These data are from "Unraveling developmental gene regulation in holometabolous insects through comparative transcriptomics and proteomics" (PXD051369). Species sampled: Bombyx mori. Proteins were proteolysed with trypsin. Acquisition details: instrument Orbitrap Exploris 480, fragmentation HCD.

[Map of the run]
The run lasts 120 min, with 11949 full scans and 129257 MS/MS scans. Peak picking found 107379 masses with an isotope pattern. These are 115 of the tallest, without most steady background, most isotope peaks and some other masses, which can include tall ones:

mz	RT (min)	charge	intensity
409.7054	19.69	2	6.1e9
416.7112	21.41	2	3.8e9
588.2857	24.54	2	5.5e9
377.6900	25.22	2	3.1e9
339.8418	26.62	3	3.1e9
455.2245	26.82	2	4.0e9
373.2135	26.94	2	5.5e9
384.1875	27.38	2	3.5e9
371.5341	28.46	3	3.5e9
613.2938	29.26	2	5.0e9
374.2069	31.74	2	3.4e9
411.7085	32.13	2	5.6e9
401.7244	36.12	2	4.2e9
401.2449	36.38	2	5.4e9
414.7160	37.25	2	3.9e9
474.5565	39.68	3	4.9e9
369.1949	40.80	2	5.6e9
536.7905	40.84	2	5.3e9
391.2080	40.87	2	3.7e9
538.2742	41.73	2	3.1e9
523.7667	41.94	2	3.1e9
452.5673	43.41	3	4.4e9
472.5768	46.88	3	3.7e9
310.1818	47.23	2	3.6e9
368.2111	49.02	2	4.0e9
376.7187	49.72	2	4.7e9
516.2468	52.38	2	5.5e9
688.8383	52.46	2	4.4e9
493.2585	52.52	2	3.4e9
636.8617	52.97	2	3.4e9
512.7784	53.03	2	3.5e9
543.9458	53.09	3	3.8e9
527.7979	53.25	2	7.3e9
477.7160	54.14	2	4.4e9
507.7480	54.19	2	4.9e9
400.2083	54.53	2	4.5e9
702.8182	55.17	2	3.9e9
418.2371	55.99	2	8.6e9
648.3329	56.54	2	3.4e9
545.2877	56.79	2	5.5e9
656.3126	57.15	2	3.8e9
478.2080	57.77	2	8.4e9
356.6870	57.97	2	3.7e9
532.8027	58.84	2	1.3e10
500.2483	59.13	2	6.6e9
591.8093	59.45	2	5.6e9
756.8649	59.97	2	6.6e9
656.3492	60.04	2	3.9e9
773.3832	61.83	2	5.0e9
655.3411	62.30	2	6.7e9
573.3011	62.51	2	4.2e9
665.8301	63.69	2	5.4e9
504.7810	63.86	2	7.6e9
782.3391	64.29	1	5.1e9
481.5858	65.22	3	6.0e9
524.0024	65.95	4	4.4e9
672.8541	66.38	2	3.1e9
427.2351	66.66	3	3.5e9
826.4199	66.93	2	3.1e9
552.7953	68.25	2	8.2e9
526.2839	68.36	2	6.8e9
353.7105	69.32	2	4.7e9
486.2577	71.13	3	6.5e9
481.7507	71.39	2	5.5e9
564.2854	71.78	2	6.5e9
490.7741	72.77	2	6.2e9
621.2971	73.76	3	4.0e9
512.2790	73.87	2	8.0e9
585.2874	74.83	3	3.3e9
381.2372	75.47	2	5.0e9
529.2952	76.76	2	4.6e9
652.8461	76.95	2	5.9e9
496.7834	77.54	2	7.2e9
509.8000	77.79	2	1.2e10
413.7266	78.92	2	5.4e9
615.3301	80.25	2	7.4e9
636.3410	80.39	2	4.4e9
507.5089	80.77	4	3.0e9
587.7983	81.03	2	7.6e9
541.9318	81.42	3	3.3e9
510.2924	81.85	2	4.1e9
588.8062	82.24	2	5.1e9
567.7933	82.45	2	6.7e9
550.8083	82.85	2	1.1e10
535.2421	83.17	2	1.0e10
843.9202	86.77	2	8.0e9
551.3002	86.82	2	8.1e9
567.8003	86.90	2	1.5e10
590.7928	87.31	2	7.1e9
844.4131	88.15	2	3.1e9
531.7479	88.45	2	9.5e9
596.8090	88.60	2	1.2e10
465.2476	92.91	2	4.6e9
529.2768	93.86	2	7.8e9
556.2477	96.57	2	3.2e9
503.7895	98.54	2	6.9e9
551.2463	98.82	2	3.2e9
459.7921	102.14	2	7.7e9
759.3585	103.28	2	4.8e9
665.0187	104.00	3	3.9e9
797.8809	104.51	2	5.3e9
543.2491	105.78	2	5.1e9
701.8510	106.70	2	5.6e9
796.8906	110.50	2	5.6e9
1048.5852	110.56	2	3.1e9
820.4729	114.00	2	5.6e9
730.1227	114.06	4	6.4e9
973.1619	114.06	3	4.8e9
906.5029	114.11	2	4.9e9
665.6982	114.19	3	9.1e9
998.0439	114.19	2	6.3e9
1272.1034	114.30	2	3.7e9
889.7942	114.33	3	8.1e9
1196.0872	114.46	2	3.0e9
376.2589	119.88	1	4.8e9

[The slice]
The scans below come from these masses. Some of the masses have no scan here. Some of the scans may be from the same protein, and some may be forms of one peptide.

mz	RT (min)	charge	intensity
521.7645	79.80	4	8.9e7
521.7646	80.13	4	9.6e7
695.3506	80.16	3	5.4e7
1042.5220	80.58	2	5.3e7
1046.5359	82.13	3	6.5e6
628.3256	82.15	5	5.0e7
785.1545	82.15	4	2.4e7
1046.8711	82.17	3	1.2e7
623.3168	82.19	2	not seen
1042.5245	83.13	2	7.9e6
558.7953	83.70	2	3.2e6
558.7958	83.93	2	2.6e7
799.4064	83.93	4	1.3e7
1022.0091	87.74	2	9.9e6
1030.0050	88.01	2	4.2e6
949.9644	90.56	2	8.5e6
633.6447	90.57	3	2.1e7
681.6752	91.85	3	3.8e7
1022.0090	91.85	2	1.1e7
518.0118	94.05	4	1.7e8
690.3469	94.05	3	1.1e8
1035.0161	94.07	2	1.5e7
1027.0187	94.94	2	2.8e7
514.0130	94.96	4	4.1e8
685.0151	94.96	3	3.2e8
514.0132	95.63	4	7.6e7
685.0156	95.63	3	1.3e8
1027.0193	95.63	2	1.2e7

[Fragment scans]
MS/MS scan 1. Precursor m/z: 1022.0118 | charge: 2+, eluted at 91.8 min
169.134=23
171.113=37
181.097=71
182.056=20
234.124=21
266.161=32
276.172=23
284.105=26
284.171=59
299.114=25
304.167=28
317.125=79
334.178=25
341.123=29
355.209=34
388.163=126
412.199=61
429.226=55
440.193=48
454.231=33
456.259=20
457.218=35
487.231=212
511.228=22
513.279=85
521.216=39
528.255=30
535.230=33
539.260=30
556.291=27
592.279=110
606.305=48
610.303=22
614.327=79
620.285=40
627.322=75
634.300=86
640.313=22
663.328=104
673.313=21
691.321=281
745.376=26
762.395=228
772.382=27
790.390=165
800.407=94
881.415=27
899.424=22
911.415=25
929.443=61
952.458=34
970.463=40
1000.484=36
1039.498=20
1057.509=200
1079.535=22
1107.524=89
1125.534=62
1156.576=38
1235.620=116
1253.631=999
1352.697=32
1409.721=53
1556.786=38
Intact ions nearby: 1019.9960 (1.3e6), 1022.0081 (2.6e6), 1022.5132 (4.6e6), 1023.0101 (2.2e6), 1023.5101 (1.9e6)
Ions assigned: 284.171 (y2 +HK), 355.209 (y3 +A), 456.259 (y4 +T), 513.279 (y5 +G), 614.327 (y6 +T), 800.407 (y7 +W), 929.443 (y8 +E), 1000.484 (y9 +A), 1057.509 (y10 +G), 1156.576 (y11 +V), 1253.631 (y12 +P), 627.322 (y12^2+), 1352.697 (y13 +V), 1409.721 (y14 +G), 1556.786 (y15 +F), 171.113 (b2 +VA), 334.178 (b3 +Y), 487.231 (b4 +H(+15.99)), 634.300 (b5 +F), 691.321 (b6 +G), 790.390 (b7 +V), 266.161 (y2-H2O), 1039.498 (y10-H2O), 1235.620 (y12-H2O), 673.313 (b6-H2O), 772.382 (b7-H2O), 606.305 (a5), 663.328 (a6), 762.395 (a7), 304.167 (int. FGV), 317.125 (int. YH(+15.99)), 388.163 (int. AYH(+15.99)), 454.231 (int. PVGAE), 457.218 (int. H(+15.99)FGV), 521.216 (int. YH(+15.99)FG), 535.230 (int. AYH(+15.99)F), 640.313 (int. PVGAEW)
Peptide call: VAYH(+15.99)FGVPVGAEWTGTAHK, fairly confident, 90%
From: Vitellogenin (VG, Q27309)

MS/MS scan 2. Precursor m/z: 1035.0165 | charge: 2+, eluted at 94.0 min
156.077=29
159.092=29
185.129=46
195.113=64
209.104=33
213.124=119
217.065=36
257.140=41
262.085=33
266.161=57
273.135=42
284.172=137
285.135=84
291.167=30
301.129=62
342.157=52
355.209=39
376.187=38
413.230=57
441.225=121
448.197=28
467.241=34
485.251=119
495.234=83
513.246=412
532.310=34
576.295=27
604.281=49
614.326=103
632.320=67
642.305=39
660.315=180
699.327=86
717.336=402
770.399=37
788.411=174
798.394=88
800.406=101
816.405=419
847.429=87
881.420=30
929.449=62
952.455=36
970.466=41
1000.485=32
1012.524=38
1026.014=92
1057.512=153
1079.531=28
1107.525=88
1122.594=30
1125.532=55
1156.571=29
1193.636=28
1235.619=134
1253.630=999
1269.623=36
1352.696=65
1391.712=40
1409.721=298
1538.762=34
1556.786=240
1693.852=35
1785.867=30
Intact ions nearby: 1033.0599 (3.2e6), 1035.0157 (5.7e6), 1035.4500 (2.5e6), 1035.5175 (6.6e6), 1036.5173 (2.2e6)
Relative to scan 1, this peptide measures about 26.01 Da heavier. The peaks in common include scan 1's y8, y9, y10, y11, y12, y13, y14 and y15. Moved by the same mass: that scan's b4 to 513.246, b5 to 660.315, b6 to 717.336, b7 to 816.405.
Ions assigned: 284.172 (y2 +HK), 355.209 (y3 +A), 614.326 (y6 +TGT), 800.406 (y7 +W), 929.449 (y8 +E), 1000.485 (y9 +A), 1057.512 (y10 +G), 1156.571 (y11 +V), 1253.630 (y12 +P), 1352.696 (y13 +V), 1409.721 (y14 +G), 1556.786 (y15 +F), 1693.852 (y16 +H), 847.429 (y16^2+), 213.124 (b2 +(+42.01)-VA), 376.187 (b3 +Y), 513.246 (b4 +H), 660.315 (b5 +F), 717.336 (b6 +G), 816.405 (b7 +V), 1012.524 (b9 +PV), 1269.623 (b12 +GAE), 1785.867 (b17), 266.161 (y2-H2O), 1235.619 (y12-H2O), 1391.712 (y14-H2O), 195.113 (b2-H2O), 495.234 (b4-H2O), 642.305 (b5-H2O), 699.327 (b6-H2O), 798.394 (b7-H2O), 185.129 (a2), 485.251 (a4), 632.320 (a5), 788.411 (a7), 1026.014 (p-H2O^2+), 209.104 (int. AH), 257.140 (int. HF-CO), 273.135 (int. YH-CO), 285.135 (int. HF), 301.129 (int. YH), 342.157 (int. HFG), 441.225 (int. HFGV), 448.197 (int. YHF), 159.092 (Imm-W)
Peptide call: (+42.01)-VAYHFGVPVGAEWTGTAHK, fairly confident, 90%
From: Vitellogenin (VG, Q27309)

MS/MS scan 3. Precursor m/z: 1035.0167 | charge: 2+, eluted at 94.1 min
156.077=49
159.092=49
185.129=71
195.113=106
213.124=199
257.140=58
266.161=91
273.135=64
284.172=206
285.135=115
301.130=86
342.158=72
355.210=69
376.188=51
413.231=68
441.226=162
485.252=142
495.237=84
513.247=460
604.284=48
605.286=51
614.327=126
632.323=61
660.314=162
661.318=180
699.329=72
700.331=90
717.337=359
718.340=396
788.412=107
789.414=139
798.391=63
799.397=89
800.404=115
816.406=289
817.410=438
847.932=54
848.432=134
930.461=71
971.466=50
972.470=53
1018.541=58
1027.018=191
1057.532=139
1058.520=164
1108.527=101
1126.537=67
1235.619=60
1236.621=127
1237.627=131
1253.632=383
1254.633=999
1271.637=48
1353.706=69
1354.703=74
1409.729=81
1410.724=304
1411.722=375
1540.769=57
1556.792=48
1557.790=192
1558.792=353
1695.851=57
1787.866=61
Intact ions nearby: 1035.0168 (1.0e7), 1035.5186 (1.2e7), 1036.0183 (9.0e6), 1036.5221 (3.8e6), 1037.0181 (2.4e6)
The same precursor as scan 2 and at about the same time. Recurring here: that scan's b7, y2, y3, y6, y7, y12, y14 and y15.
Ions assigned: 284.172 (y2 +HK), 355.210 (y3 +A), 614.327 (y6 +TGT), 800.404 (y7 +W), 1253.632 (y12), 1409.729 (y14 +GV), 1556.792 (y15 +F), 213.124 (b2 +(+42.01)-VA), 376.188 (b3 +Y), 513.247 (b4 +H), 660.314 (b5 +F), 717.337 (b6 +G), 816.406 (b7 +V), 266.161 (y2-H2O), 1235.619 (y12-H2O), 195.113 (b2-H2O), 495.237 (b4-H2O), 699.329 (b6-H2O), 798.391 (b7-H2O), 185.129 (a2), 485.252 (a4), 632.323 (a5), 788.412 (a7), 342.158 (int. HFG), 441.226 (int. HFGV), 159.092 (Imm-W)
Peptide call: (+42.01)-VAYHFGVPVGAEWTGTAHK, leaning, 80%; alternatively other, doubtful, 20%
From: Vitellogenin (VG, Q27309), if the peptide is right

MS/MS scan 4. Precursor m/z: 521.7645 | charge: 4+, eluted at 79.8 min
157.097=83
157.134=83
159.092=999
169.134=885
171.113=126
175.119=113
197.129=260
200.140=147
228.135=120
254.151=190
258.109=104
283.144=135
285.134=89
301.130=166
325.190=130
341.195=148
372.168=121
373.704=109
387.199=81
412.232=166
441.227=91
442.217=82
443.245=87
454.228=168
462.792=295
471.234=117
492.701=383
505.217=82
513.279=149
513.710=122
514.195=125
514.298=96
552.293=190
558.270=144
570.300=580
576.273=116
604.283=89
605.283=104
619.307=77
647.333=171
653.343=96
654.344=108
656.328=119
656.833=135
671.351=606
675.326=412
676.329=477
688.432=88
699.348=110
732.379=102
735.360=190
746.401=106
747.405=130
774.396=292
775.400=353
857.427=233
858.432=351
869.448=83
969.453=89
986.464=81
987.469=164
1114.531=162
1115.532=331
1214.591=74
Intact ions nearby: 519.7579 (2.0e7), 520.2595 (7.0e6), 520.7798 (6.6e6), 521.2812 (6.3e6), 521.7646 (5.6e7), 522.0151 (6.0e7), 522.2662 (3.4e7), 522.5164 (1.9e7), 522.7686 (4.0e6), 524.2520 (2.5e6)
Ions assigned: 341.195 (y2 +H(+57.02)K), 412.232 (y3 +A), 513.279 (y4 +T), 570.300 (y5 +G), 671.351 (y6 +T), 857.427 (y7 +W), 986.464 (y8 +E), 1114.531 (y10 +GA), 171.113 (b2 +VA), 471.234 (b4 +YH), 675.326 (b6 +FG), 774.396 (b7 +V), 552.293 (y5-H2O), 653.343 (y6-H2O), 647.333 (a6), 746.401 (a7), 228.135 (int. VGA), 254.151 (int. GVP), 258.109 (int. GAE), 325.190 (int. PVGA), 372.168 (int. AYH), 441.227 (int. HFGV), 454.228 (int. PVGAE), 505.217 (int. YHFG), 159.092 (Imm-W)
Peptide call: VAYHFGVPVGAEWTGTAH(+57.02)K, leaning, 65%; alternatively VAYHFGVPVGAEWTGTAHK(+57.02), doubtful, 10%; alternatively other, doubtful, 25%
These differ only in where the modification sits.
From: Vitellogenin (VG, Q27309), if the peptide is right

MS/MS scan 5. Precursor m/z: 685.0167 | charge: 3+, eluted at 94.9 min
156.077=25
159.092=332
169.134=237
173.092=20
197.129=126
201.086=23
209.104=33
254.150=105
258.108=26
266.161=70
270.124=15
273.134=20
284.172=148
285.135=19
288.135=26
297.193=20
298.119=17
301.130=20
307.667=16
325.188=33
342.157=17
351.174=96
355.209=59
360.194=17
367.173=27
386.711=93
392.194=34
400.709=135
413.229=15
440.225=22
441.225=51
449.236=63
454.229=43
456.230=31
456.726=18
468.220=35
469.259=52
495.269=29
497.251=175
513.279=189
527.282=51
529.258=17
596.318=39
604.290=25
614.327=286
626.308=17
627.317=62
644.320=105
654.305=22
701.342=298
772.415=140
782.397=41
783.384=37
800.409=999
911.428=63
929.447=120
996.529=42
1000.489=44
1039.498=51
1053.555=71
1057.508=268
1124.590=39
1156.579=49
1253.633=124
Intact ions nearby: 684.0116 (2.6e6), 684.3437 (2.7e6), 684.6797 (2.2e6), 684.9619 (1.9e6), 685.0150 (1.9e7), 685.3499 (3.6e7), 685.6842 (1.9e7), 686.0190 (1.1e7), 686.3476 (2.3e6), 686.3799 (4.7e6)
Against scan 1, this peptide measures about 10.02 Da heavier. Shared peaks include that scan's y2, y3, y5, y6, y8, y9, y10 and y11. Shifted by that mass: that scan's b4 to 497.251, b5 to 644.320, b6 to 701.342, b7 to 800.409.
Ions assigned: 284.172 (y2 +HK), 355.209 (y3 +A), 513.279 (y5 +GT), 614.327 (y6 +T), 307.667 (y6^2+), 929.447 (y8 +EW), 1000.489 (y9 +A), 1057.508 (y10 +G), 529.258 (y10^2+), 1156.579 (y11 +V), 197.129 (b2 +(+26.02)-VA), 360.194 (b3 +Y), 497.251 (b4 +H), 644.320 (b5 +F), 701.342 (b6 +G), 351.174 (b6^2+), 800.409 (b7 +V), 400.709 (b7^2+), 449.236 (b8^2+ +P), 996.529 (b9 +V), 1053.555 (b10 +G), 527.282 (b10^2+), 1124.590 (b11 +A), 1253.633 (b12 +E), 627.317 (b12^2+), 266.161 (y2-H2O), 495.269 (y5-H2O), 596.318 (y6-H2O), 783.384 (y7-NH3), 392.194 (y7-NH3^2+), 1039.498 (y10-H2O), 626.308 (b5-H2O), 782.397 (b7-H2O), 169.134 (a2), 469.259 (a4), 772.415 (a7), 173.092 (int. TA), 201.086 (int. AE), 209.104 (int. AH), 254.150 (int. GVP), 258.108 (int. GAE), 270.124 (int. WT-H2O), 273.134 (int. YH-CO), 285.135 (int. HF), 288.135 (int. WT), 301.130 (int. YH), 325.188 (int. PVGA), 342.157 (int. HFG), 367.173 (int. GTAH), 441.225 (int. HFGV), 454.229 (int. PVGAE), 159.092 (Imm-W)
Peptide call: (+26.02)-VAYHFGVPVGAEWTGTAHK, fairly confident, 90%
From: Vitellogenin (VG, Q27309)

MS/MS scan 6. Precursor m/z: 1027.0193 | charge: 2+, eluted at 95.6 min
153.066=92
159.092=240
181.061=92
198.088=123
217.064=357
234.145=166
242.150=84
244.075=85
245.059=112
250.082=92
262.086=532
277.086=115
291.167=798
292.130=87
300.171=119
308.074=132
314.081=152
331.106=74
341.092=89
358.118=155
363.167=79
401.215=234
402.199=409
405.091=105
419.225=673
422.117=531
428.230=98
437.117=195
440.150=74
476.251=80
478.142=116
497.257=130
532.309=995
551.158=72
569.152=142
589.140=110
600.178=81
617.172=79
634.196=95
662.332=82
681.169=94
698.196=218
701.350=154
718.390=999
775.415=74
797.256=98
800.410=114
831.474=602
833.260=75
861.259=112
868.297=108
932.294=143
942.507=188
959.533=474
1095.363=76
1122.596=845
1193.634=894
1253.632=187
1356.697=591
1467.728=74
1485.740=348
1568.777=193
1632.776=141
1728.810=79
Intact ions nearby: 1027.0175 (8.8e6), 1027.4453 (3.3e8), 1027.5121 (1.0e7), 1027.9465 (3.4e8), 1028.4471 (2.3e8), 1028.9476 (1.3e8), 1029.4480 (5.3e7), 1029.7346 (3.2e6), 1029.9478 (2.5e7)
The same neutral mass and time as scan 5, whose b4, b6, b7 and b12 are here too. So this is probably the same peptide, although on its own this scan gives no match.
Ions assigned: no assignments
Peptide call: unassigned

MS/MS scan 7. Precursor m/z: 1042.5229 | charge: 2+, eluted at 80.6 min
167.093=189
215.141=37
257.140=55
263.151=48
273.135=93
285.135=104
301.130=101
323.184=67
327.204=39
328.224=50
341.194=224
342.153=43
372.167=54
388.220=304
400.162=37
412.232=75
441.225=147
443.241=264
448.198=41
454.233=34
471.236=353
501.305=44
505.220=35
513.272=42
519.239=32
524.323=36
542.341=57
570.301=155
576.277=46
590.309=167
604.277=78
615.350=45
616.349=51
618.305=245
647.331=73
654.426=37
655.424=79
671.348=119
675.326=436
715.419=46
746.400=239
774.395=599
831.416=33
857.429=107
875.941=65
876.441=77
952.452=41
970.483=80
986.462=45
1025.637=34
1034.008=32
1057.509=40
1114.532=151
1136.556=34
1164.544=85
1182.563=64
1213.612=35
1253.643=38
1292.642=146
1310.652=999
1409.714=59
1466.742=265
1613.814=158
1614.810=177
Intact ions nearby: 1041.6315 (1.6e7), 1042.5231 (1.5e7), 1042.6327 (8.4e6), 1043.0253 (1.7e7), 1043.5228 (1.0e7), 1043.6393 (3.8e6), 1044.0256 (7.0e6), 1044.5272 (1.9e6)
Ions assigned: 341.194 (y2 +H(+57.02)K), 412.232 (y3 +A), 570.301 (y5 +GT), 671.348 (y6 +T), 857.429 (y7 +W), 986.462 (y8 +E), 1057.509 (y9 +A), 1114.532 (y10 +G), 1310.652 (y12 +PV), 1409.714 (y13 +V), 1466.742 (y14 +G), 1613.814 (y15 +F), 875.941 (y16^2+ +H), 471.236 (b4), 618.305 (b5 +F), 675.326 (b6 +G), 774.395 (b7 +V), 323.184 (y2-H2O), 1292.642 (y12-H2O), 443.241 (a4), 590.309 (a5), 647.331 (a6), 746.400 (a7), 1034.008 (p-NH3^2+), 257.140 (int. HF-CO), 273.135 (int. YH-CO), 285.135 (int. HF), 301.130 (int. YH), 372.167 (int. AYH), 441.225 (int. HFGV), 448.198 (int. YHF), 454.233 (int. PVGAE), 505.220 (int. YHFG), 519.239 (int. AYHF), 876.441 (y16^2+ iso1), 1614.810 (y15 iso1)
Peptide call: VAYHFGVPVGAEWTGTAH(+57.02)K, leaning, 70%; alternatively other, doubtful, 30%
From: Vitellogenin (VG, Q27309), if the peptide is right

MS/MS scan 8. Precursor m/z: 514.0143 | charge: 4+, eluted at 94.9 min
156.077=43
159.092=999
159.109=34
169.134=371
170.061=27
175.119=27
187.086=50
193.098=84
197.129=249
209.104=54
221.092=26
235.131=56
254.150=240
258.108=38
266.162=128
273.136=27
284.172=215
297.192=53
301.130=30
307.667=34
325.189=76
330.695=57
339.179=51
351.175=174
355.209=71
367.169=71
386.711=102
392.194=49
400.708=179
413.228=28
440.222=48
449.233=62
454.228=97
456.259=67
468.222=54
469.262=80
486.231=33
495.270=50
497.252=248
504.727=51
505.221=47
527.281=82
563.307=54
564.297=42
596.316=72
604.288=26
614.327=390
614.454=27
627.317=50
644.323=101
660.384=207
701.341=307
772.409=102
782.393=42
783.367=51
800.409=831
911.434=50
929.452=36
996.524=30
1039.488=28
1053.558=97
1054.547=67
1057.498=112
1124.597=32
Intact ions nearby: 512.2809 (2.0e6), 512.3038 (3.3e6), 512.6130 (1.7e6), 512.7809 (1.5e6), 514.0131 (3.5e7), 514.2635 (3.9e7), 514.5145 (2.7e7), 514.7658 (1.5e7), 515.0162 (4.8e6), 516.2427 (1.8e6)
The same neutral mass as scan 5, in a different charge state and at about the same time. The peaks in common include scan 5's b11, b12^2+, y2, y3, y6, y6^2+, y8 and y10.
Ions assigned: 284.172 (y2 +HK), 355.209 (y3 +A), 456.259 (y4 +T), 614.327 (y6 +TG), 307.667 (y6^2+), 929.452 (y8 +EW), 1057.498 (y10 +GA), 197.129 (b2 +(+26.02)-VA), 497.252 (b4 +YH), 644.323 (b5 +F), 701.341 (b6 +G), 351.175 (b6^2+), 800.409 (b7 +V), 400.708 (b7^2+), 449.233 (b8^2+ +P), 996.524 (b9 +V), 1053.558 (b10 +G), 527.281 (b10^2+), 1124.597 (b11 +A), 627.317 (b12^2+ +E), 266.162 (y2-H2O), 495.270 (y5-H2O), 596.316 (y6-H2O), 392.194 (y7-NH3^2+), 911.434 (y8-H2O), 1039.488 (y10-H2O), 782.393 (b7-H2O), 169.134 (a2), 209.104 (int. AH), 254.150 (int. GVP), 258.108 (int. GAE), 273.136 (int. YH-CO), 301.130 (int. YH), 325.189 (int. PVGA), 454.228 (int. PVGAE), 505.221 (int. YHFG), 159.092 (Imm-W)
Peptide call: (+26.02)-VAYHFGVPVGAEWTGTAHK, fairly confident, 85%; alternatively other, doubtful, 15%
From: Vitellogenin (VG, Q27309)

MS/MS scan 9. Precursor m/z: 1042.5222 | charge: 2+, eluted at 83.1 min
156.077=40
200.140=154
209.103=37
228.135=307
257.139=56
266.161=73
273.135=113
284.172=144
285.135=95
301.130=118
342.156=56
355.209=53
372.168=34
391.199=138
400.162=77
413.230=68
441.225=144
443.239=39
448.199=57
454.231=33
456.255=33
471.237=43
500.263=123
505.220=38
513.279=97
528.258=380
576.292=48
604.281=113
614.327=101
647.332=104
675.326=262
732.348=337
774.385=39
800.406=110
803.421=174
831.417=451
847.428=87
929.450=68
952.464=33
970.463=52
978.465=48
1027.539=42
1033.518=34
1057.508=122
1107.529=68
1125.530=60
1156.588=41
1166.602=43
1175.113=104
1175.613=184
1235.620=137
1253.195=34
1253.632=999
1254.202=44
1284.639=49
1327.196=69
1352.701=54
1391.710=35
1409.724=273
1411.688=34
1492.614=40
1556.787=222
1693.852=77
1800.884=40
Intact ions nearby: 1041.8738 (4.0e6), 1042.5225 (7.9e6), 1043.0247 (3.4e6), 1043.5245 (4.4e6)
Against scan 2, the neutral mass is about 15.01 Da heavier. Shared peaks include scan 2's y10, y11, y12, y13, y14, y15, y16 and y16^2+. Shifted by that mass: that scan's b2 to 228.135, b3 to 391.199, b4 to 528.258, b5 to 675.326, b6 to 732.348.
Ions assigned: 284.172 (y2 +HK), 355.209 (y3 +A), 456.255 (y4 +T), 513.279 (y5 +G), 614.327 (y6 +T), 800.406 (y7 +W), 929.450 (y8 +E), 1057.508 (y10 +GA), 1156.588 (y11 +V), 1253.632 (y12 +P), 1352.701 (y13 +V), 1409.724 (y14 +G), 1556.787 (y15 +F), 1693.852 (y16 +H), 847.428 (y16^2+), 228.135 (b2 +(+57.02)-VA), 391.199 (b3 +Y), 528.258 (b4 +H), 675.326 (b5 +F), 732.348 (b6 +G), 831.417 (b7 +V), 1027.539 (b9 +PV), 1284.639 (b12 +GAE), 1800.884 (b17), 266.161 (y2-H2O), 1235.620 (y12-H2O), 1391.710 (y14-H2O), 200.140 (a2), 500.263 (a4), 647.332 (a5), 803.421 (a7), 1033.518 (p-H2O^2+), 209.103 (int. AH), 257.139 (int. HF-CO), 273.135 (int. YH-CO), 285.135 (int. HF), 301.130 (int. YH), 342.156 (int. HFG), 372.168 (int. AYH), 441.225 (int. HFGV), 448.199 (int. YHF), 454.231 (int. PVGAE), 505.220 (int. YHFG)
Peptide call: (+57.02)-VAYHFGVPVGAEWTGTAHK, leaning, 75%; alternatively other, doubtful, 25%
From: Vitellogenin (VG, Q27309), if the peptide is right

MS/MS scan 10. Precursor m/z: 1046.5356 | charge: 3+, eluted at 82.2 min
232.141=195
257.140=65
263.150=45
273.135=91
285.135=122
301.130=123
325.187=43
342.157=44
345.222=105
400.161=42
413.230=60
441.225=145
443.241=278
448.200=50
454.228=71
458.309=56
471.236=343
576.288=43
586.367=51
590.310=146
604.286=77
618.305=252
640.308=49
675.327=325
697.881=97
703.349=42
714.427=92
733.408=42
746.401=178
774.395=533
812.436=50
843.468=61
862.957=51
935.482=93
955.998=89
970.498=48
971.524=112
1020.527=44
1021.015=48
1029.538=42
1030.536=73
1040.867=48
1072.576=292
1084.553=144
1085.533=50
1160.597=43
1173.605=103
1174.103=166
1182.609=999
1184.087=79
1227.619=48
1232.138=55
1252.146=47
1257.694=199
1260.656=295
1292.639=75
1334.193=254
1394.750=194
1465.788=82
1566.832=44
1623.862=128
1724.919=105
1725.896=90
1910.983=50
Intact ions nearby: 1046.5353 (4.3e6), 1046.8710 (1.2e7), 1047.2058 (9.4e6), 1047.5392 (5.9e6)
Ions assigned: 232.141 (y2 +GR), 345.222 (y3 +I), 458.309 (y4 +L), 586.367 (y5 +Q), 714.427 (y6 +Q), 843.468 (y7 +E), 971.524 (y8 +Q), 1072.576 (y9 +T), 1257.694 (y10 +K(+57.02)), 1394.750 (y11 +H), 697.881 (y11^2+), 1465.788 (y12 +A), 733.408 (y12^2+), 1566.832 (y13 +T), 1623.862 (y14 +G), 812.436 (y14^2+), 1724.919 (y15 +T), 862.957 (y15^2+), 1910.983 (y16 +W), 955.998 (y16^2+), 1020.527 (y17^2+ +E), 1084.553 (y19^2+ +GA), 1182.609 (y21^2+ +PV), 1232.138 (y22^2+ +V), 1260.656 (y23^2+ +G), 1334.193 (y24^2+ +F), 935.482 (y25^3+ +H), 471.236 (b4), 618.305 (b5 +F), 675.327 (b6 +G), 774.395 (b7 +V), 1227.619 (b12), 413.230 (y7-H2O^2+), 1173.605 (y21-H2O^2+), 1174.103 (y21-NH3^2+), 1252.146 (y23-NH3^2+), 443.241 (a4), 590.310 (a5), 746.401 (a7), 1040.867 (p-NH3^3+), 257.140 (int. HF-CO), 273.135 (int. YH-CO), 285.135 (int. HF), 301.130 (int. YH), 325.187 (int. PVGA), 342.157 (int. HFG), 441.225 (int. HFGV), 448.200 (int. YHF), 454.228 (int. PVGAE), 640.308 (int. PVGAEW)
Peptide call: VAYHFGVPVGAEWTGTAHK(+57.02)TQEQQLIGR, fairly confident, 90%
From: Vitellogenin (VG, Q27309)

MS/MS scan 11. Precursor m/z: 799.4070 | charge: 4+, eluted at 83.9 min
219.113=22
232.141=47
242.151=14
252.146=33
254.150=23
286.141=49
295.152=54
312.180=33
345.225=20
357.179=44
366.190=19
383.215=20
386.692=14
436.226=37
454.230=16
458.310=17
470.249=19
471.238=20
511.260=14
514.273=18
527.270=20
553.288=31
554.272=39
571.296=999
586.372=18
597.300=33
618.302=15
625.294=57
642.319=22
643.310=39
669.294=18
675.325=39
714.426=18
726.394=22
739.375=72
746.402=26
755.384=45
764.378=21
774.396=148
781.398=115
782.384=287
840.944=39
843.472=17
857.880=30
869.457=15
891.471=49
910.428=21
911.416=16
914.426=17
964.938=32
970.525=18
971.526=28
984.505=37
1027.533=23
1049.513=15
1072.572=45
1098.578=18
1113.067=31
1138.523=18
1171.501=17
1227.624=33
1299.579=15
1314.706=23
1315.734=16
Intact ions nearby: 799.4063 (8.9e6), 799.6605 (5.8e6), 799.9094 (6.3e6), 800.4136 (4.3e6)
Relative to scan 10, this peptide measures about 57.01 Da heavier. The peaks in common include scan 10's y2, y3, y4, y5, y6, y7, y8 and y9. Shifted by that mass, divided by the ion's charge: that scan's y10 to 1314.706, y11^2+ to 726.394, y14^2+ to 840.944, y15^2+ to 891.471, y16^2+ to 984.505.
Ions assigned: 232.141 (y2 +GR), 345.225 (y3 +I), 458.310 (y4 +L), 586.372 (y5 +Q), 714.426 (y6 +Q), 843.472 (y7 +E), 971.526 (y8 +Q), 1072.572 (y9 +T), 1314.706 (y10 +K(+114.03)), 726.394 (y11^2+ +H), 840.944 (y14^2+ +GTA), 891.471 (y15^2+ +T), 984.505 (y16^2+ +W), 1113.067 (y19^2+ +GAE), 471.238 (b4), 618.302 (b5 +F), 675.325 (b6 +G), 774.396 (b7 +V), 436.226 (b8^2+ +P), 970.525 (b9 +V), 1027.533 (b10 +G), 514.273 (b10^2+), 1098.578 (b11 +A), 1227.624 (b12 +E), 746.402 (a7), 254.150 (int. GVP), 357.179 (int. VGAE), 454.230 (int. PVGAE)
Peptide call: VAYHFGVPVGAEWTGTAHK(+114.03)TQEQQLIGR, fairly confident, 90%
From: Vitellogenin (VG, Q27309)

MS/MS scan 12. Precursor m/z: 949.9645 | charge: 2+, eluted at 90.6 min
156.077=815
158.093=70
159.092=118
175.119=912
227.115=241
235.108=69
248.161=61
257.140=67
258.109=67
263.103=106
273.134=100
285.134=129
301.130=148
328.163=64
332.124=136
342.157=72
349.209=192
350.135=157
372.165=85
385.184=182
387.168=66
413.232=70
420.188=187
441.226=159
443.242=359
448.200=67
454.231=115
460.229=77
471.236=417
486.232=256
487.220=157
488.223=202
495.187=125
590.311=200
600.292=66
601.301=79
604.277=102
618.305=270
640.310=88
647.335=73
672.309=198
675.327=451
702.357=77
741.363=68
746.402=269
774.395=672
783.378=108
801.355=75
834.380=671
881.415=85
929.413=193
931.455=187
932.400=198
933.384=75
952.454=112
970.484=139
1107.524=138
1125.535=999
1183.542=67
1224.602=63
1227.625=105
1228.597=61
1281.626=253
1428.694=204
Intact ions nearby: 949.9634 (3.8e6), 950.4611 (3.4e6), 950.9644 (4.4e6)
Compared with scan 10, the neutral mass is about 1238.67 Da lighter. Recurring here: scan 10's b4, b5, b6, b7 and b12. Shifted by that mass: that scan's y11 to 156.077 (y1 here), y12 to 227.115 (y2 here), y13 to 328.163 (y3 here), y14 to 385.184 (y4 here), y16 to 672.309 (y6 here).
Ions assigned: 156.077 (y1 +H), 227.115 (y2 +A), 328.163 (y3 +T), 385.184 (y4 +G), 486.232 (y5 +T), 672.309 (y6 +W), 801.355 (y7 +E), 929.413 (y9 +GA), 1125.535 (y11 +PV), 1224.602 (y12 +V), 1281.626 (y13 +G), 1428.694 (y14 +F), 783.378 (y15^2+ +H), 471.236 (b4), 618.305 (b5 +F), 675.327 (b6 +G), 774.395 (b7 +V), 1227.625 (b12), 1107.524 (y11-H2O), 600.292 (b5-H2O), 443.242 (a4), 590.311 (a5), 647.335 (a6), 746.402 (a7), 235.108 (int. AY), 257.140 (int. HF-CO), 258.109 (int. GAE), 273.134 (int. YH-CO), 285.134 (int. HF), 301.130 (int. YH), 342.157 (int. HFG), 372.165 (int. AYH), 387.168 (int. AEW), 441.226 (int. HFGV), 448.200 (int. YHF), 454.231 (int. PVGAE), 640.310 (int. PVGAEW), 159.092 (Imm-W)
Peptide call: VAYHFGVPVGAEWTGTAH, confident, 99%
From: Vitellogenin (VG, Q27309)

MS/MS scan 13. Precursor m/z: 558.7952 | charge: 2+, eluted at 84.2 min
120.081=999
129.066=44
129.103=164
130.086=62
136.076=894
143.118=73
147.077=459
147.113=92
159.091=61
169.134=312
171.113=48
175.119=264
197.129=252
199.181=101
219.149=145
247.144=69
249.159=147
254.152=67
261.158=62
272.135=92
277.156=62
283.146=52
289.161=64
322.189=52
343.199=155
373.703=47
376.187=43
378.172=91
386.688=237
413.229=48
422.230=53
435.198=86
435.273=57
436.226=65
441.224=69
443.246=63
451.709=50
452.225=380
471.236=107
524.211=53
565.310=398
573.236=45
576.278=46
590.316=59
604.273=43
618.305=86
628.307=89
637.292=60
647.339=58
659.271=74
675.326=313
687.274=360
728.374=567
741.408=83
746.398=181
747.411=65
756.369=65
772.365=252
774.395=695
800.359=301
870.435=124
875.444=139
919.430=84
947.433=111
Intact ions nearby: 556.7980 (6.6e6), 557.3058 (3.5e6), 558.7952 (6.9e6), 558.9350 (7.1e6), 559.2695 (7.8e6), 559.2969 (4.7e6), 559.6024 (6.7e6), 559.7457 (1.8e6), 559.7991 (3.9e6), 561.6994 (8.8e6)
Compared with scan 12, the neutral mass is about 782.34 Da lighter. Recurring here: scan 12's b4, b5, b6 and b7. Moved by the same mass: scan 12's y9 to 147.077 (y2 here), y11 to 343.199 (y4 here).
Ions assigned: 147.077 (y2 +GA), 343.199 (y4 +PV), 171.113 (b2 +VA), 471.236 (b4 +YH), 618.305 (b5 +F), 675.326 (b6 +G), 774.395 (b7 +V), 436.226 (b8^2+ +P), 129.066 (y2-H2O), 143.118 (a2), 746.398 (a7), 254.152 (int. GVP), 441.224 (int. HFGV), 120.081 (Imm-F), 136.076 (Imm-Y)
Peptide call: VAYHFGVPVGA, confident, 99%
From: Vitellogenin (VG, Q27309)

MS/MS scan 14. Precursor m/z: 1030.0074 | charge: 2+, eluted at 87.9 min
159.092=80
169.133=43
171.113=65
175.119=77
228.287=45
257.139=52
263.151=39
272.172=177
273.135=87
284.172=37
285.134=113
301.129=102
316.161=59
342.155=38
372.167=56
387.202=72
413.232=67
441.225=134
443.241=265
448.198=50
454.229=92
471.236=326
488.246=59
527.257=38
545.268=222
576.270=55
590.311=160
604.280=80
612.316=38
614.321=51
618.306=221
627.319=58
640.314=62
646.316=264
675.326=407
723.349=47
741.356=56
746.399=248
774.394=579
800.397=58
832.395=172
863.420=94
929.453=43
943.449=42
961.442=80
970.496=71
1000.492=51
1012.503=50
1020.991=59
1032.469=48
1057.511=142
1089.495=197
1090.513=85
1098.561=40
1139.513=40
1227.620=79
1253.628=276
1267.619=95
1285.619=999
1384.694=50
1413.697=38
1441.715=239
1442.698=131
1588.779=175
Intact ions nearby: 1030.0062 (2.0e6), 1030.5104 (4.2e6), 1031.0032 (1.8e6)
Ions assigned: no assignments
Peptide call: no reliable match

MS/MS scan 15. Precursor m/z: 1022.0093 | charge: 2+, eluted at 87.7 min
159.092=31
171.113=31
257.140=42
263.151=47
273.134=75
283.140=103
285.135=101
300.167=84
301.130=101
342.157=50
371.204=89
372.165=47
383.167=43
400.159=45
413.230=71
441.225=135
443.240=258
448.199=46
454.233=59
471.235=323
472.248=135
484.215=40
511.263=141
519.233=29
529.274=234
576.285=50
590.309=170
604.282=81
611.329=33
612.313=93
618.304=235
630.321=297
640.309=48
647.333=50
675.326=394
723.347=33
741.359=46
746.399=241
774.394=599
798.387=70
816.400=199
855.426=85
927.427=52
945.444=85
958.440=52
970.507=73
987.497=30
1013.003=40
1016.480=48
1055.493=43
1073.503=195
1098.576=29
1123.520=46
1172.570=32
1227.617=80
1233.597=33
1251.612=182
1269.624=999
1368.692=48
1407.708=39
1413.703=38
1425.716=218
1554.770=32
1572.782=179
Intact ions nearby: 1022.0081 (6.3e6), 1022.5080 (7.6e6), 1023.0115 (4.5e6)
Relative to scan 12, the neutral mass is about 144.09 Da heavier. Shared peaks include scan 12's b4, b5, b6, b7 and b12. Shifted by that mass: that scan's y1 to 300.167 (y2 here), y2 to 371.204 (y3 here), y3 to 472.248 (y4 here), y4 to 529.274 (y5 here), y5 to 630.321 (y6 here).
Ions assigned: 300.167 (y2 +H(+15.99)K), 371.204 (y3 +A), 472.248 (y4 +T), 529.274 (y5 +G), 630.321 (y6 +T), 816.400 (y7 +W), 945.444 (y8 +E), 1016.480 (y9 +A), 1073.503 (y10 +G), 1172.570 (y11 +V), 1269.624 (y12 +P), 1368.692 (y13 +V), 1425.716 (y14 +G), 1572.782 (y15 +F), 855.426 (y16^2+ +H), 171.113 (b2 +VA), 471.235 (b4 +YH), 618.304 (b5 +F), 675.326 (b6 +G), 774.394 (b7 +V), 970.507 (b9 +PV), 1098.576 (b11 +GA), 1227.617 (b12 +E), 1413.703 (b13 +W), 283.140 (y2-NH3), 511.263 (y5-H2O), 612.313 (y6-H2O), 798.387 (y7-H2O), 927.427 (y8-H2O), 1055.493 (y10-H2O), 1251.612 (y12-H2O), 1407.708 (y14-H2O), 1554.770 (y15-H2O), 443.240 (a4), 590.309 (a5), 647.333 (a6), 746.399 (a7), 1013.003 (p-H2O^2+), 257.140 (int. HF-CO), 273.134 (int. YH-CO), 285.135 (int. HF), 301.130 (int. YH), 342.157 (int. HFG), 372.165 (int. AYH), 383.167 (int. GTAH(+15.99)), 441.225 (int. HFGV), 448.199 (int. YHF), 454.233 (int. PVGAE), 519.233 (int. AYHF), 640.309 (int. PVGAEW), 159.092 (Imm-W)
Peptide call: VAYHFGVPVGAEWTGTAH(+15.99)K, leaning, 75%; alternatively other, doubtful, 25%
From: Vitellogenin (VG, Q27309), if the peptide is right

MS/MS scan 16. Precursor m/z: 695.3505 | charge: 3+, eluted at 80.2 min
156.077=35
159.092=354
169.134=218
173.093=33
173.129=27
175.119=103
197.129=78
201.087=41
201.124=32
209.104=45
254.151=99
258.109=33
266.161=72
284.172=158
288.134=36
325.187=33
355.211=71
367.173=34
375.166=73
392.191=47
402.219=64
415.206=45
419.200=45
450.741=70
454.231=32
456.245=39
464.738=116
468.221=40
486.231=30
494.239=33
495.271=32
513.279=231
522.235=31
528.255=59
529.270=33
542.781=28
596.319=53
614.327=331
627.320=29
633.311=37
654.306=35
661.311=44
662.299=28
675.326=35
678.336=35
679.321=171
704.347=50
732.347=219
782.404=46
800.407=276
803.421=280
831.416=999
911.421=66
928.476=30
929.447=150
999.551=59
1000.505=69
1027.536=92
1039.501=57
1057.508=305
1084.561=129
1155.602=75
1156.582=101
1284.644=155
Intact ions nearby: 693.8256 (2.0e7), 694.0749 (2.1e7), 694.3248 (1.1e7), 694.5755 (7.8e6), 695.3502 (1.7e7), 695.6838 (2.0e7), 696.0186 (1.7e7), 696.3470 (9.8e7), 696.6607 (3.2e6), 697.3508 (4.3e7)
Ions assigned: 284.172 (y2 +HK), 355.211 (y3 +A), 513.279 (y5 +GT), 614.327 (y6 +T), 800.407 (y7 +W), 929.447 (y8 +E), 1057.508 (y10 +GA), 1156.582 (y11 +V), 627.320 (y12^2+ +P), 528.255 (b4), 675.326 (b5 +F), 732.347 (b6 +G), 831.416 (b7 +V), 928.476 (b8 +P), 464.738 (b8^2+), 1027.536 (b9 +V), 1084.561 (b10 +G), 542.781 (b10^2+), 1155.602 (b11 +A), 1284.644 (b12 +E), 266.161 (y2-H2O), 495.271 (y5-H2O), 596.319 (y6-H2O), 782.404 (y7-H2O), 392.191 (y7-NH3^2+), 1039.501 (y10-H2O), 803.421 (a7), 169.134 (int. VP-CO), 173.093 (int. TA), 197.129 (int. VP), 201.087 (int. AE), 209.104 (int. AH), 254.151 (int. GVP), 258.109 (int. GAE), 288.134 (int. WT), 325.187 (int. PVGA), 367.173 (int. GTAH), 454.231 (int. PVGAE), 159.092 (Imm-W)
Peptide call: (+57.02)-VAYHFGVPVGAEWTGTAHK, doubtful, 35%; alternatively VAYH(+57.02)FGVPVGAEWTGTAHK, doubtful, 35%; alternatively other, doubtful, 30%
These differ only in where the modification sits.
From: Vitellogenin (VG, Q27309), if the peptide is right

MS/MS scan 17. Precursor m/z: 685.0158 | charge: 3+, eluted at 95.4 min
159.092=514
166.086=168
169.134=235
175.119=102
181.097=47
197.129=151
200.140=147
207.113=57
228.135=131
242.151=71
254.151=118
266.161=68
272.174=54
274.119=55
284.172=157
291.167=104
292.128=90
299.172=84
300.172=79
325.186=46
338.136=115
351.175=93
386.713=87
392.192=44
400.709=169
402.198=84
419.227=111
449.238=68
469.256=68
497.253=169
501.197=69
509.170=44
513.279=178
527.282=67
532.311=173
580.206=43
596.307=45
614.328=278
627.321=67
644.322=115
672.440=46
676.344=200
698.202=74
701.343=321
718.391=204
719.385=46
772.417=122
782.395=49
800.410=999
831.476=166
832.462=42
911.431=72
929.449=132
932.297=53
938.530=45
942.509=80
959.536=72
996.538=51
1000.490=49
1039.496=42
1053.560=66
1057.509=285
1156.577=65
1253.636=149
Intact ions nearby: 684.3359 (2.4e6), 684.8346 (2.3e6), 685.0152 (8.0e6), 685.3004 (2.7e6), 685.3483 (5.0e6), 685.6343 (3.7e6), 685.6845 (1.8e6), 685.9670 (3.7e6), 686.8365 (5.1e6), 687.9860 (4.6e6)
Same neutral mass as scan 8, in a different charge state. The peaks in common include that scan's b9, b10, b10^2+, b12^2+, y2, y6, y8 and y10.
Ions assigned: 284.172 (y2 +HK), 513.279 (y5 +GTA), 614.328 (y6 +T), 929.449 (y8 +EW), 1000.490 (y9 +A), 1057.509 (y10 +G), 1156.577 (y11 +V), 197.129 (b2 +(+26.02)-VA), 497.253 (b4 +YH), 644.322 (b5 +F), 701.343 (b6 +G), 351.175 (b6^2+), 800.410 (b7 +V), 400.709 (b7^2+), 449.238 (b8^2+ +P), 996.538 (b9 +V), 1053.560 (b10 +G), 527.282 (b10^2+), 1253.636 (b12 +AE), 627.321 (b12^2+), 266.161 (y2-H2O), 392.192 (y7-NH3^2+), 911.431 (y8-H2O), 1039.496 (y10-H2O), 782.395 (b7-H2O), 169.134 (a2), 469.256 (a4), 772.417 (a7), 228.135 (int. VGA), 254.151 (int. GVP), 325.186 (int. PVGA), 159.092 (Imm-W)
Peptide call: (+26.02)-VAYHFGVPVGAEWTGTAHK, fairly confident, 90%
From: Vitellogenin (VG, Q27309)

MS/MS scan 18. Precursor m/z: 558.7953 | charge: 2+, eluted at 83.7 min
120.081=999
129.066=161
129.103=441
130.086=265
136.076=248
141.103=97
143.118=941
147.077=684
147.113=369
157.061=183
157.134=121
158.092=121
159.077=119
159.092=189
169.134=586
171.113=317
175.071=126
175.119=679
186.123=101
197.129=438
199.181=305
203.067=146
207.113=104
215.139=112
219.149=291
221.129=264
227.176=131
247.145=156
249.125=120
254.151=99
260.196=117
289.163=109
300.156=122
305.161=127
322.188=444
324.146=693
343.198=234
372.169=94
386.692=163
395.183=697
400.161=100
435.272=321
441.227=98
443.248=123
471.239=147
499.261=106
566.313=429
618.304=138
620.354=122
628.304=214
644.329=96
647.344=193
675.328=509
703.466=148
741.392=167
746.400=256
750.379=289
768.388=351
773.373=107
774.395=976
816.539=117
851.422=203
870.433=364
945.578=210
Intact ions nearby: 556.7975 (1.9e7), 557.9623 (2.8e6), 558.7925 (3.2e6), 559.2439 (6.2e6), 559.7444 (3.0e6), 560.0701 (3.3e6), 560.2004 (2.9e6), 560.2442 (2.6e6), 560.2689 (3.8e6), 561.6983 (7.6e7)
The same precursor as scan 13. The peaks in common include that scan's b2, b4, b5, b6, b7, y2 and y4.
Ions assigned: 147.077 (y2 +GA), 343.198 (y4 +PV), 171.113 (b2 +VA), 471.239 (b4 +YH), 618.304 (b5 +F), 675.328 (b6 +G), 774.395 (b7 +V), 129.066 (y2-H2O), 143.118 (a2), 746.400 (a7), 254.151 (int. GVP), 372.169 (int. AYH), 441.227 (int. HFGV), 120.081 (Imm-F), 136.076 (Imm-Y)
Peptide call: VAYHFGVPVGA, confident, 99%
From: Vitellogenin (VG, Q27309)

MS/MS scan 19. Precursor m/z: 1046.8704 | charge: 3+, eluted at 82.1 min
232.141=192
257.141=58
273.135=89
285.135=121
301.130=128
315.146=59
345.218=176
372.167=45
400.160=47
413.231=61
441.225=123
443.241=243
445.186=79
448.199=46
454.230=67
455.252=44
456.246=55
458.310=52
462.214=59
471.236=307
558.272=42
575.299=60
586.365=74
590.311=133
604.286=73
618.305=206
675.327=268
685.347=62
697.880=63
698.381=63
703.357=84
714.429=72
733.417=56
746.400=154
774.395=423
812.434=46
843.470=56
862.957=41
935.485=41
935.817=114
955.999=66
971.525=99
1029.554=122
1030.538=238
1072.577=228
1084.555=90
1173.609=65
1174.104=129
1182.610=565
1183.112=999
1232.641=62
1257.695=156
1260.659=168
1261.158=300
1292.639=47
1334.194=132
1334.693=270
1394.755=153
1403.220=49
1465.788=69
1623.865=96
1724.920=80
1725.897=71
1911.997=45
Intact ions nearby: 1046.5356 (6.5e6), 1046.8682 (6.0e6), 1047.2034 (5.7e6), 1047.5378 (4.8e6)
Ions assigned: 232.141 (y2 +GR), 458.310 (y4 +LI), 586.365 (y5 +Q), 714.429 (y6 +Q), 843.470 (y7 +E), 971.525 (y8 +Q), 1072.577 (y9 +T), 698.381 (y11^2+ +HK(+58.01)), 1725.897 (y15), 1911.997 (y16 +W), 1183.112 (y21^2+), 1232.641 (y22^2+ +V), 1261.158 (y23^2+ +G), 1334.693 (y24^2+ +F), 1403.220 (y25^2+ +H), 471.236 (b4), 618.305 (b5 +F), 675.327 (b6 +G), 774.395 (b7 +V), 413.231 (y7-H2O^2+), 1174.104 (y21-H2O^2+), 443.241 (a4), 590.311 (a5), 746.400 (a7), 257.141 (int. HF-CO), 273.135 (int. YH-CO), 285.135 (int. HF), 301.130 (int. YH), 372.167 (int. AYH), 441.225 (int. HFGV), 448.199 (int. YHF), 454.230 (int. PVGAE)
Peptide call: VAYHFGVPVGAEWTGTAHK(+58.01)TQEQQLIGR, tentative, 40%; alternatively other, tentative, 60%
From: Vitellogenin (VG, Q27309), if the peptide is right

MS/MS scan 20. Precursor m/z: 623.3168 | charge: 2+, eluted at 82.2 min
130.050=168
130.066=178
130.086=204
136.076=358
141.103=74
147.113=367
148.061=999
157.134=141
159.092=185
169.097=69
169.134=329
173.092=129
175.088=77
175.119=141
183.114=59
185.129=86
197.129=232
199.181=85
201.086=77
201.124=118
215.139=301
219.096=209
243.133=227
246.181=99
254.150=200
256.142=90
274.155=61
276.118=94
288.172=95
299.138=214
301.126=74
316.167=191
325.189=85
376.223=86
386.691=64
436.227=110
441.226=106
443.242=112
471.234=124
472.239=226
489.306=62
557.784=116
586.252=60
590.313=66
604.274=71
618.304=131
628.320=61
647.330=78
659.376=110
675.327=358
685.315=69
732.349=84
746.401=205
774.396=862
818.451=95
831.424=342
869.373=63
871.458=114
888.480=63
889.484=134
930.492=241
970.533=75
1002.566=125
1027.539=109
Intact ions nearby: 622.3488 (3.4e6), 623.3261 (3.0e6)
Relative to scan 18, the neutral mass is about 129.04 Da heavier. Recurring here: scan 18's b4, b5, b6 and b7. Shifted by that mass: scan 18's y2 to 276.118 (y3 here), y4 to 472.239 (y5 here).
Ions assigned: 148.061 (y1 +E), 219.096 (y2 +A), 276.118 (y3 +G), 472.239 (y5 +PV), 628.320 (y7 +GV), 471.234 (b4), 618.304 (b5 +F), 675.327 (b6 +G), 774.396 (b7 +V), 871.458 (b8 +P), 436.227 (b8^2+), 970.533 (b9 +V), 1027.539 (b10 +G), 130.050 (y1-H2O), 201.086 (y2-H2O), 316.167 (b3-H2O), 443.242 (a4), 590.313 (a5), 647.330 (a6), 746.401 (a7), 169.134 (int. VP-CO), 197.129 (int. VP), 254.150 (int. GVP), 325.189 (int. PVGA), 441.226 (int. HFGV), 136.076 (Imm-Y)
Peptide call: VAYHFGVPVGAE, confident, 99%
From: Vitellogenin (VG, Q27309)

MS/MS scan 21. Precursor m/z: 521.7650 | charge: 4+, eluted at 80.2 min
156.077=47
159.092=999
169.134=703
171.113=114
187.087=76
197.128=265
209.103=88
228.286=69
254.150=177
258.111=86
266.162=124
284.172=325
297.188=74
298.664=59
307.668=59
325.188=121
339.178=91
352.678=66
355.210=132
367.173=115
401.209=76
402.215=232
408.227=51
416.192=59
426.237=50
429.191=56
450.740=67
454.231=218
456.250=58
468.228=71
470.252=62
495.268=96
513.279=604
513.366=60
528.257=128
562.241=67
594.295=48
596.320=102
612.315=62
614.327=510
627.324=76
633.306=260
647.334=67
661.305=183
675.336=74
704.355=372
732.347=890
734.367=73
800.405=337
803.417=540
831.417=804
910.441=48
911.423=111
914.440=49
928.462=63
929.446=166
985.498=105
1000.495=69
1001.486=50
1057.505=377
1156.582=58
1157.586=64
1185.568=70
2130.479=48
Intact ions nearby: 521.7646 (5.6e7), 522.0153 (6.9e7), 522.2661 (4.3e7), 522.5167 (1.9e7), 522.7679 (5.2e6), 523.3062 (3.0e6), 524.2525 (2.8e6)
Against scan 2, this peptide measures about 15.01 Da heavier. The peaks in common include that scan's y2, y3, y6, y7, y8, y9, y10 and y11. Moved by the same mass: that scan's b4 to 528.257, b5 to 675.336, b6 to 732.347, b7 to 831.417.
Ions assigned: 284.172 (y2 +HK), 355.210 (y3 +A), 456.250 (y4 +T), 513.279 (y5 +G), 614.327 (y6 +T), 307.668 (y6^2+), 800.405 (y7 +W), 929.446 (y8 +E), 1000.495 (y9 +A), 1057.505 (y10 +G), 1156.582 (y11 +V), 627.324 (y12^2+ +P), 171.113 (b2 +VA), 528.257 (b4 +YH(+57.02)), 675.336 (b5 +F), 732.347 (b6 +G), 831.417 (b7 +V), 928.462 (b8 +P), 266.162 (y2-H2O), 495.268 (y5-H2O), 596.320 (y6-H2O), 298.664 (y6-H2O^2+), 647.334 (a5), 704.355 (a6), 803.417 (a7), 169.134 (int. VP-CO), 197.128 (int. VP), 209.103 (int. AH), 254.150 (int. GVP), 258.111 (int. GAE), 325.188 (int. PVGA), 367.173 (int. GTAH), 429.191 (int. AYH(+57.02)), 454.231 (int. PVGAE), 562.241 (int. YH(+57.02)FG), 159.092 (Imm-W), 1157.586 (y11 iso1)
Peptide call: VAYH(+57.02)FGVPVGAEWTGTAHK, tentative, 55%; alternatively (+57.02)-VAYHFGVPVGAEWTGTAHK, doubtful, 15%; alternatively other, doubtful, 30%
These differ only in where the modification sits.
From: Vitellogenin (VG, Q27309), if the peptide is right

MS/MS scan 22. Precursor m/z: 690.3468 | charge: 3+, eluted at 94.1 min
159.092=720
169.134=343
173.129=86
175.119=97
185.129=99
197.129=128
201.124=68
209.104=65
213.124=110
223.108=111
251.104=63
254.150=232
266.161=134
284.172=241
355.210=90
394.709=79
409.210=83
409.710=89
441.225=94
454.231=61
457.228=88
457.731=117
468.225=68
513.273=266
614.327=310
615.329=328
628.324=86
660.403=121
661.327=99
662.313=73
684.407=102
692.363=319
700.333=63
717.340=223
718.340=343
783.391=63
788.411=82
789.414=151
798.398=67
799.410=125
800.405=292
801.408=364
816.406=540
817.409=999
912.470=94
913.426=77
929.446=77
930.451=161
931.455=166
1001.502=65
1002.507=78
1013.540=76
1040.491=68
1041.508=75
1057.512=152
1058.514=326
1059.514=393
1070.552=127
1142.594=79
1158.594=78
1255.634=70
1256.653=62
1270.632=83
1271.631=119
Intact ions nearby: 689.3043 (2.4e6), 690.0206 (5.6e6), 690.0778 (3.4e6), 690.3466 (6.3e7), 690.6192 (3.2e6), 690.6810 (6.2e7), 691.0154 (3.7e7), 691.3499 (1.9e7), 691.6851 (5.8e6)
The same neutral mass as scan 2, at another charge and at about the same time. Recurring here: that scan's b6, b7, y2, y3, y6, y7, y8 and y10.
Ions assigned: 284.172 (y2 +HK), 355.210 (y3 +A), 513.273 (y5 +GT), 614.327 (y6 +T), 800.405 (y7 +W), 929.446 (y8 +E), 1057.512 (y10 +GA), 213.124 (b2 +(+42.01)-VA), 717.340 (b6), 816.406 (b7 +V), 457.228 (b8^2+ +P), 266.161 (y2-H2O), 1040.491 (y10-NH3), 798.398 (b7-H2O), 185.129 (a2), 788.411 (a7), 254.150 (int. GVP), 441.225 (int. HFGV), 454.231 (int. PVGAE), 159.092 (Imm-W)
Peptide call: (+42.01)-VAYHFGVPVGAEWTGTAHK, fairly confident, 85%; alternatively other, doubtful, 15%
From: Vitellogenin (VG, Q27309)

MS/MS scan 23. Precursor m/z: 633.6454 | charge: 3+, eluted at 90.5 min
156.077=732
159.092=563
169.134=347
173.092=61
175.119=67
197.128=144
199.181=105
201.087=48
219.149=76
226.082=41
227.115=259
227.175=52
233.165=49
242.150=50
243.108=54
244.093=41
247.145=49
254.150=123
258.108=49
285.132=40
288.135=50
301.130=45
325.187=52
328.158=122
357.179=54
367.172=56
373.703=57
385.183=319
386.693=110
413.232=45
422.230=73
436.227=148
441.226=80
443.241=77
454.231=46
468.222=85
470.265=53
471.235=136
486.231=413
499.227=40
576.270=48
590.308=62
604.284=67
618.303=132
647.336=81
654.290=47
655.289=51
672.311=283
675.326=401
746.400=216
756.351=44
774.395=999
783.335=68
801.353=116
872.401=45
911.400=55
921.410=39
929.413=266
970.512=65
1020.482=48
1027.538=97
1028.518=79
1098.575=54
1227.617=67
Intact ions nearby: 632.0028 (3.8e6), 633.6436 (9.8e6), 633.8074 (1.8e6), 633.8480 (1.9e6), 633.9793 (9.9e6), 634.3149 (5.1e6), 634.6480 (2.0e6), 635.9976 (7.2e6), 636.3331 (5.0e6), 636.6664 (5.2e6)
The same neutral mass as scan 12, in a different charge state and at about the same time. Shared peaks include that scan's y1, y2, y3, y4, y5, y6, y7 and y9.
Ions assigned: 156.077 (y1 +H), 227.115 (y2 +A), 328.158 (y3 +T), 385.183 (y4 +G), 486.231 (y5 +T), 672.311 (y6 +W), 801.353 (y7 +E), 929.413 (y9 +GA), 471.235 (b4), 618.303 (b5 +F), 675.326 (b6 +G), 774.395 (b7 +V), 436.227 (b8^2+ +P), 970.512 (b9 +V), 1027.538 (b10 +G), 1098.575 (b11 +A), 1227.617 (b12 +E), 367.172 (y4-H2O), 468.222 (y5-H2O), 911.400 (y9-H2O), 443.241 (a4), 590.308 (a5), 746.400 (a7), 169.134 (int. VP-CO), 173.092 (int. TA), 197.128 (int. VP), 201.087 (int. AE), 254.150 (int. GVP), 258.108 (int. GAE), 288.135 (int. WT), 301.130 (int. YH), 325.187 (int. PVGA), 357.179 (int. VGAE), 441.226 (int. HFGV), 454.231 (int. PVGAE), 159.092 (Imm-W)
Peptide call: VAYHFGVPVGAEWTGTAH, confident, 99%
From: Vitellogenin (VG, Q27309)

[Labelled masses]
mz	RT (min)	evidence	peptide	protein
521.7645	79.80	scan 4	VAYHFGVPVGAEWTGTAH(+57.02)K (uncertain)	VG, if the peptide is right
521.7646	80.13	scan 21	VAYH(+57.02)FGVPVGAEWTGTAHK (uncertain)	VG, if the peptide is right
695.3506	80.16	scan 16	(+57.02)-VAYHFGVPVGAEWTGTAHK (only a guess)	VG, if the peptide is right
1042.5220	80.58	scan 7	VAYHFGVPVGAEWTGTAH(+57.02)K (uncertain)	VG, if the peptide is right
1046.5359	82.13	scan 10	VAYHFGVPVGAEWTGTAHK(+57.02)TQEQQLIGR	VG
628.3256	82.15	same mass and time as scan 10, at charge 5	VAYHFGVPVGAEWTGTAHK(+57.02)TQEQQLIGR	VG
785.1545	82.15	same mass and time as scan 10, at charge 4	VAYHFGVPVGAEWTGTAHK(+57.02)TQEQQLIGR	VG
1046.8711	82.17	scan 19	VAYHFGVPVGAEWTGTAHK(+58.01)TQEQQLIGR (only a guess)	VG, if the peptide is right
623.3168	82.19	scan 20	VAYHFGVPVGAE	VG
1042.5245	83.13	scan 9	(+57.02)-VAYHFGVPVGAEWTGTAHK (uncertain)	VG, if the peptide is right
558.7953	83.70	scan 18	VAYHFGVPVGA	VG
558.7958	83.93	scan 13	VAYHFGVPVGA	VG
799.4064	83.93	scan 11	VAYHFGVPVGAEWTGTAHK(+114.03)TQEQQLIGR	VG
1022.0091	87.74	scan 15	VAYHFGVPVGAEWTGTAH(+15.99)K (uncertain)	VG, if the peptide is right
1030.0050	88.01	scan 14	unassigned	-
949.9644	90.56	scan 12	VAYHFGVPVGAEWTGTAH	VG
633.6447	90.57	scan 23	VAYHFGVPVGAEWTGTAH	VG
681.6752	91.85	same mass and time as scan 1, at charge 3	VAYH(+15.99)FGVPVGAEWTGTAHK	VG
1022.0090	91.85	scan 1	VAYH(+15.99)FGVPVGAEWTGTAHK	VG
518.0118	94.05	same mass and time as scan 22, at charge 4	(+42.01)-VAYHFGVPVGAEWTGTAHK	VG
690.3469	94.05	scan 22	(+42.01)-VAYHFGVPVGAEWTGTAHK	VG
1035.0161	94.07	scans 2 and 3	(+42.01)-VAYHFGVPVGAEWTGTAHK	VG
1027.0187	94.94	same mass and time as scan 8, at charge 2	(+26.02)-VAYHFGVPVGAEWTGTAHK	VG
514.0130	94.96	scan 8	(+26.02)-VAYHFGVPVGAEWTGTAHK	VG
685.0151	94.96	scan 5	(+26.02)-VAYHFGVPVGAEWTGTAHK	VG
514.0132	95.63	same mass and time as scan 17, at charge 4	(+26.02)-VAYHFGVPVGAEWTGTAHK	VG
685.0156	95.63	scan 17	(+26.02)-VAYHFGVPVGAEWTGTAHK	VG
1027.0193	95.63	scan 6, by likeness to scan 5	(+26.02)-VAYHFGVPVGAEWTGTAHK	VG

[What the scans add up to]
- Scans 1, 2, 5, 8, 10, 11, 12, 13, 17, 18, 20, 22 and 23: 5 peptides of Vitellogenin (VG, Q27309). These scans cover residues 226-253 of its 1782 residues. Scans 3, 4, 7, 9, 15, 16, 19 and 21 may belong here too.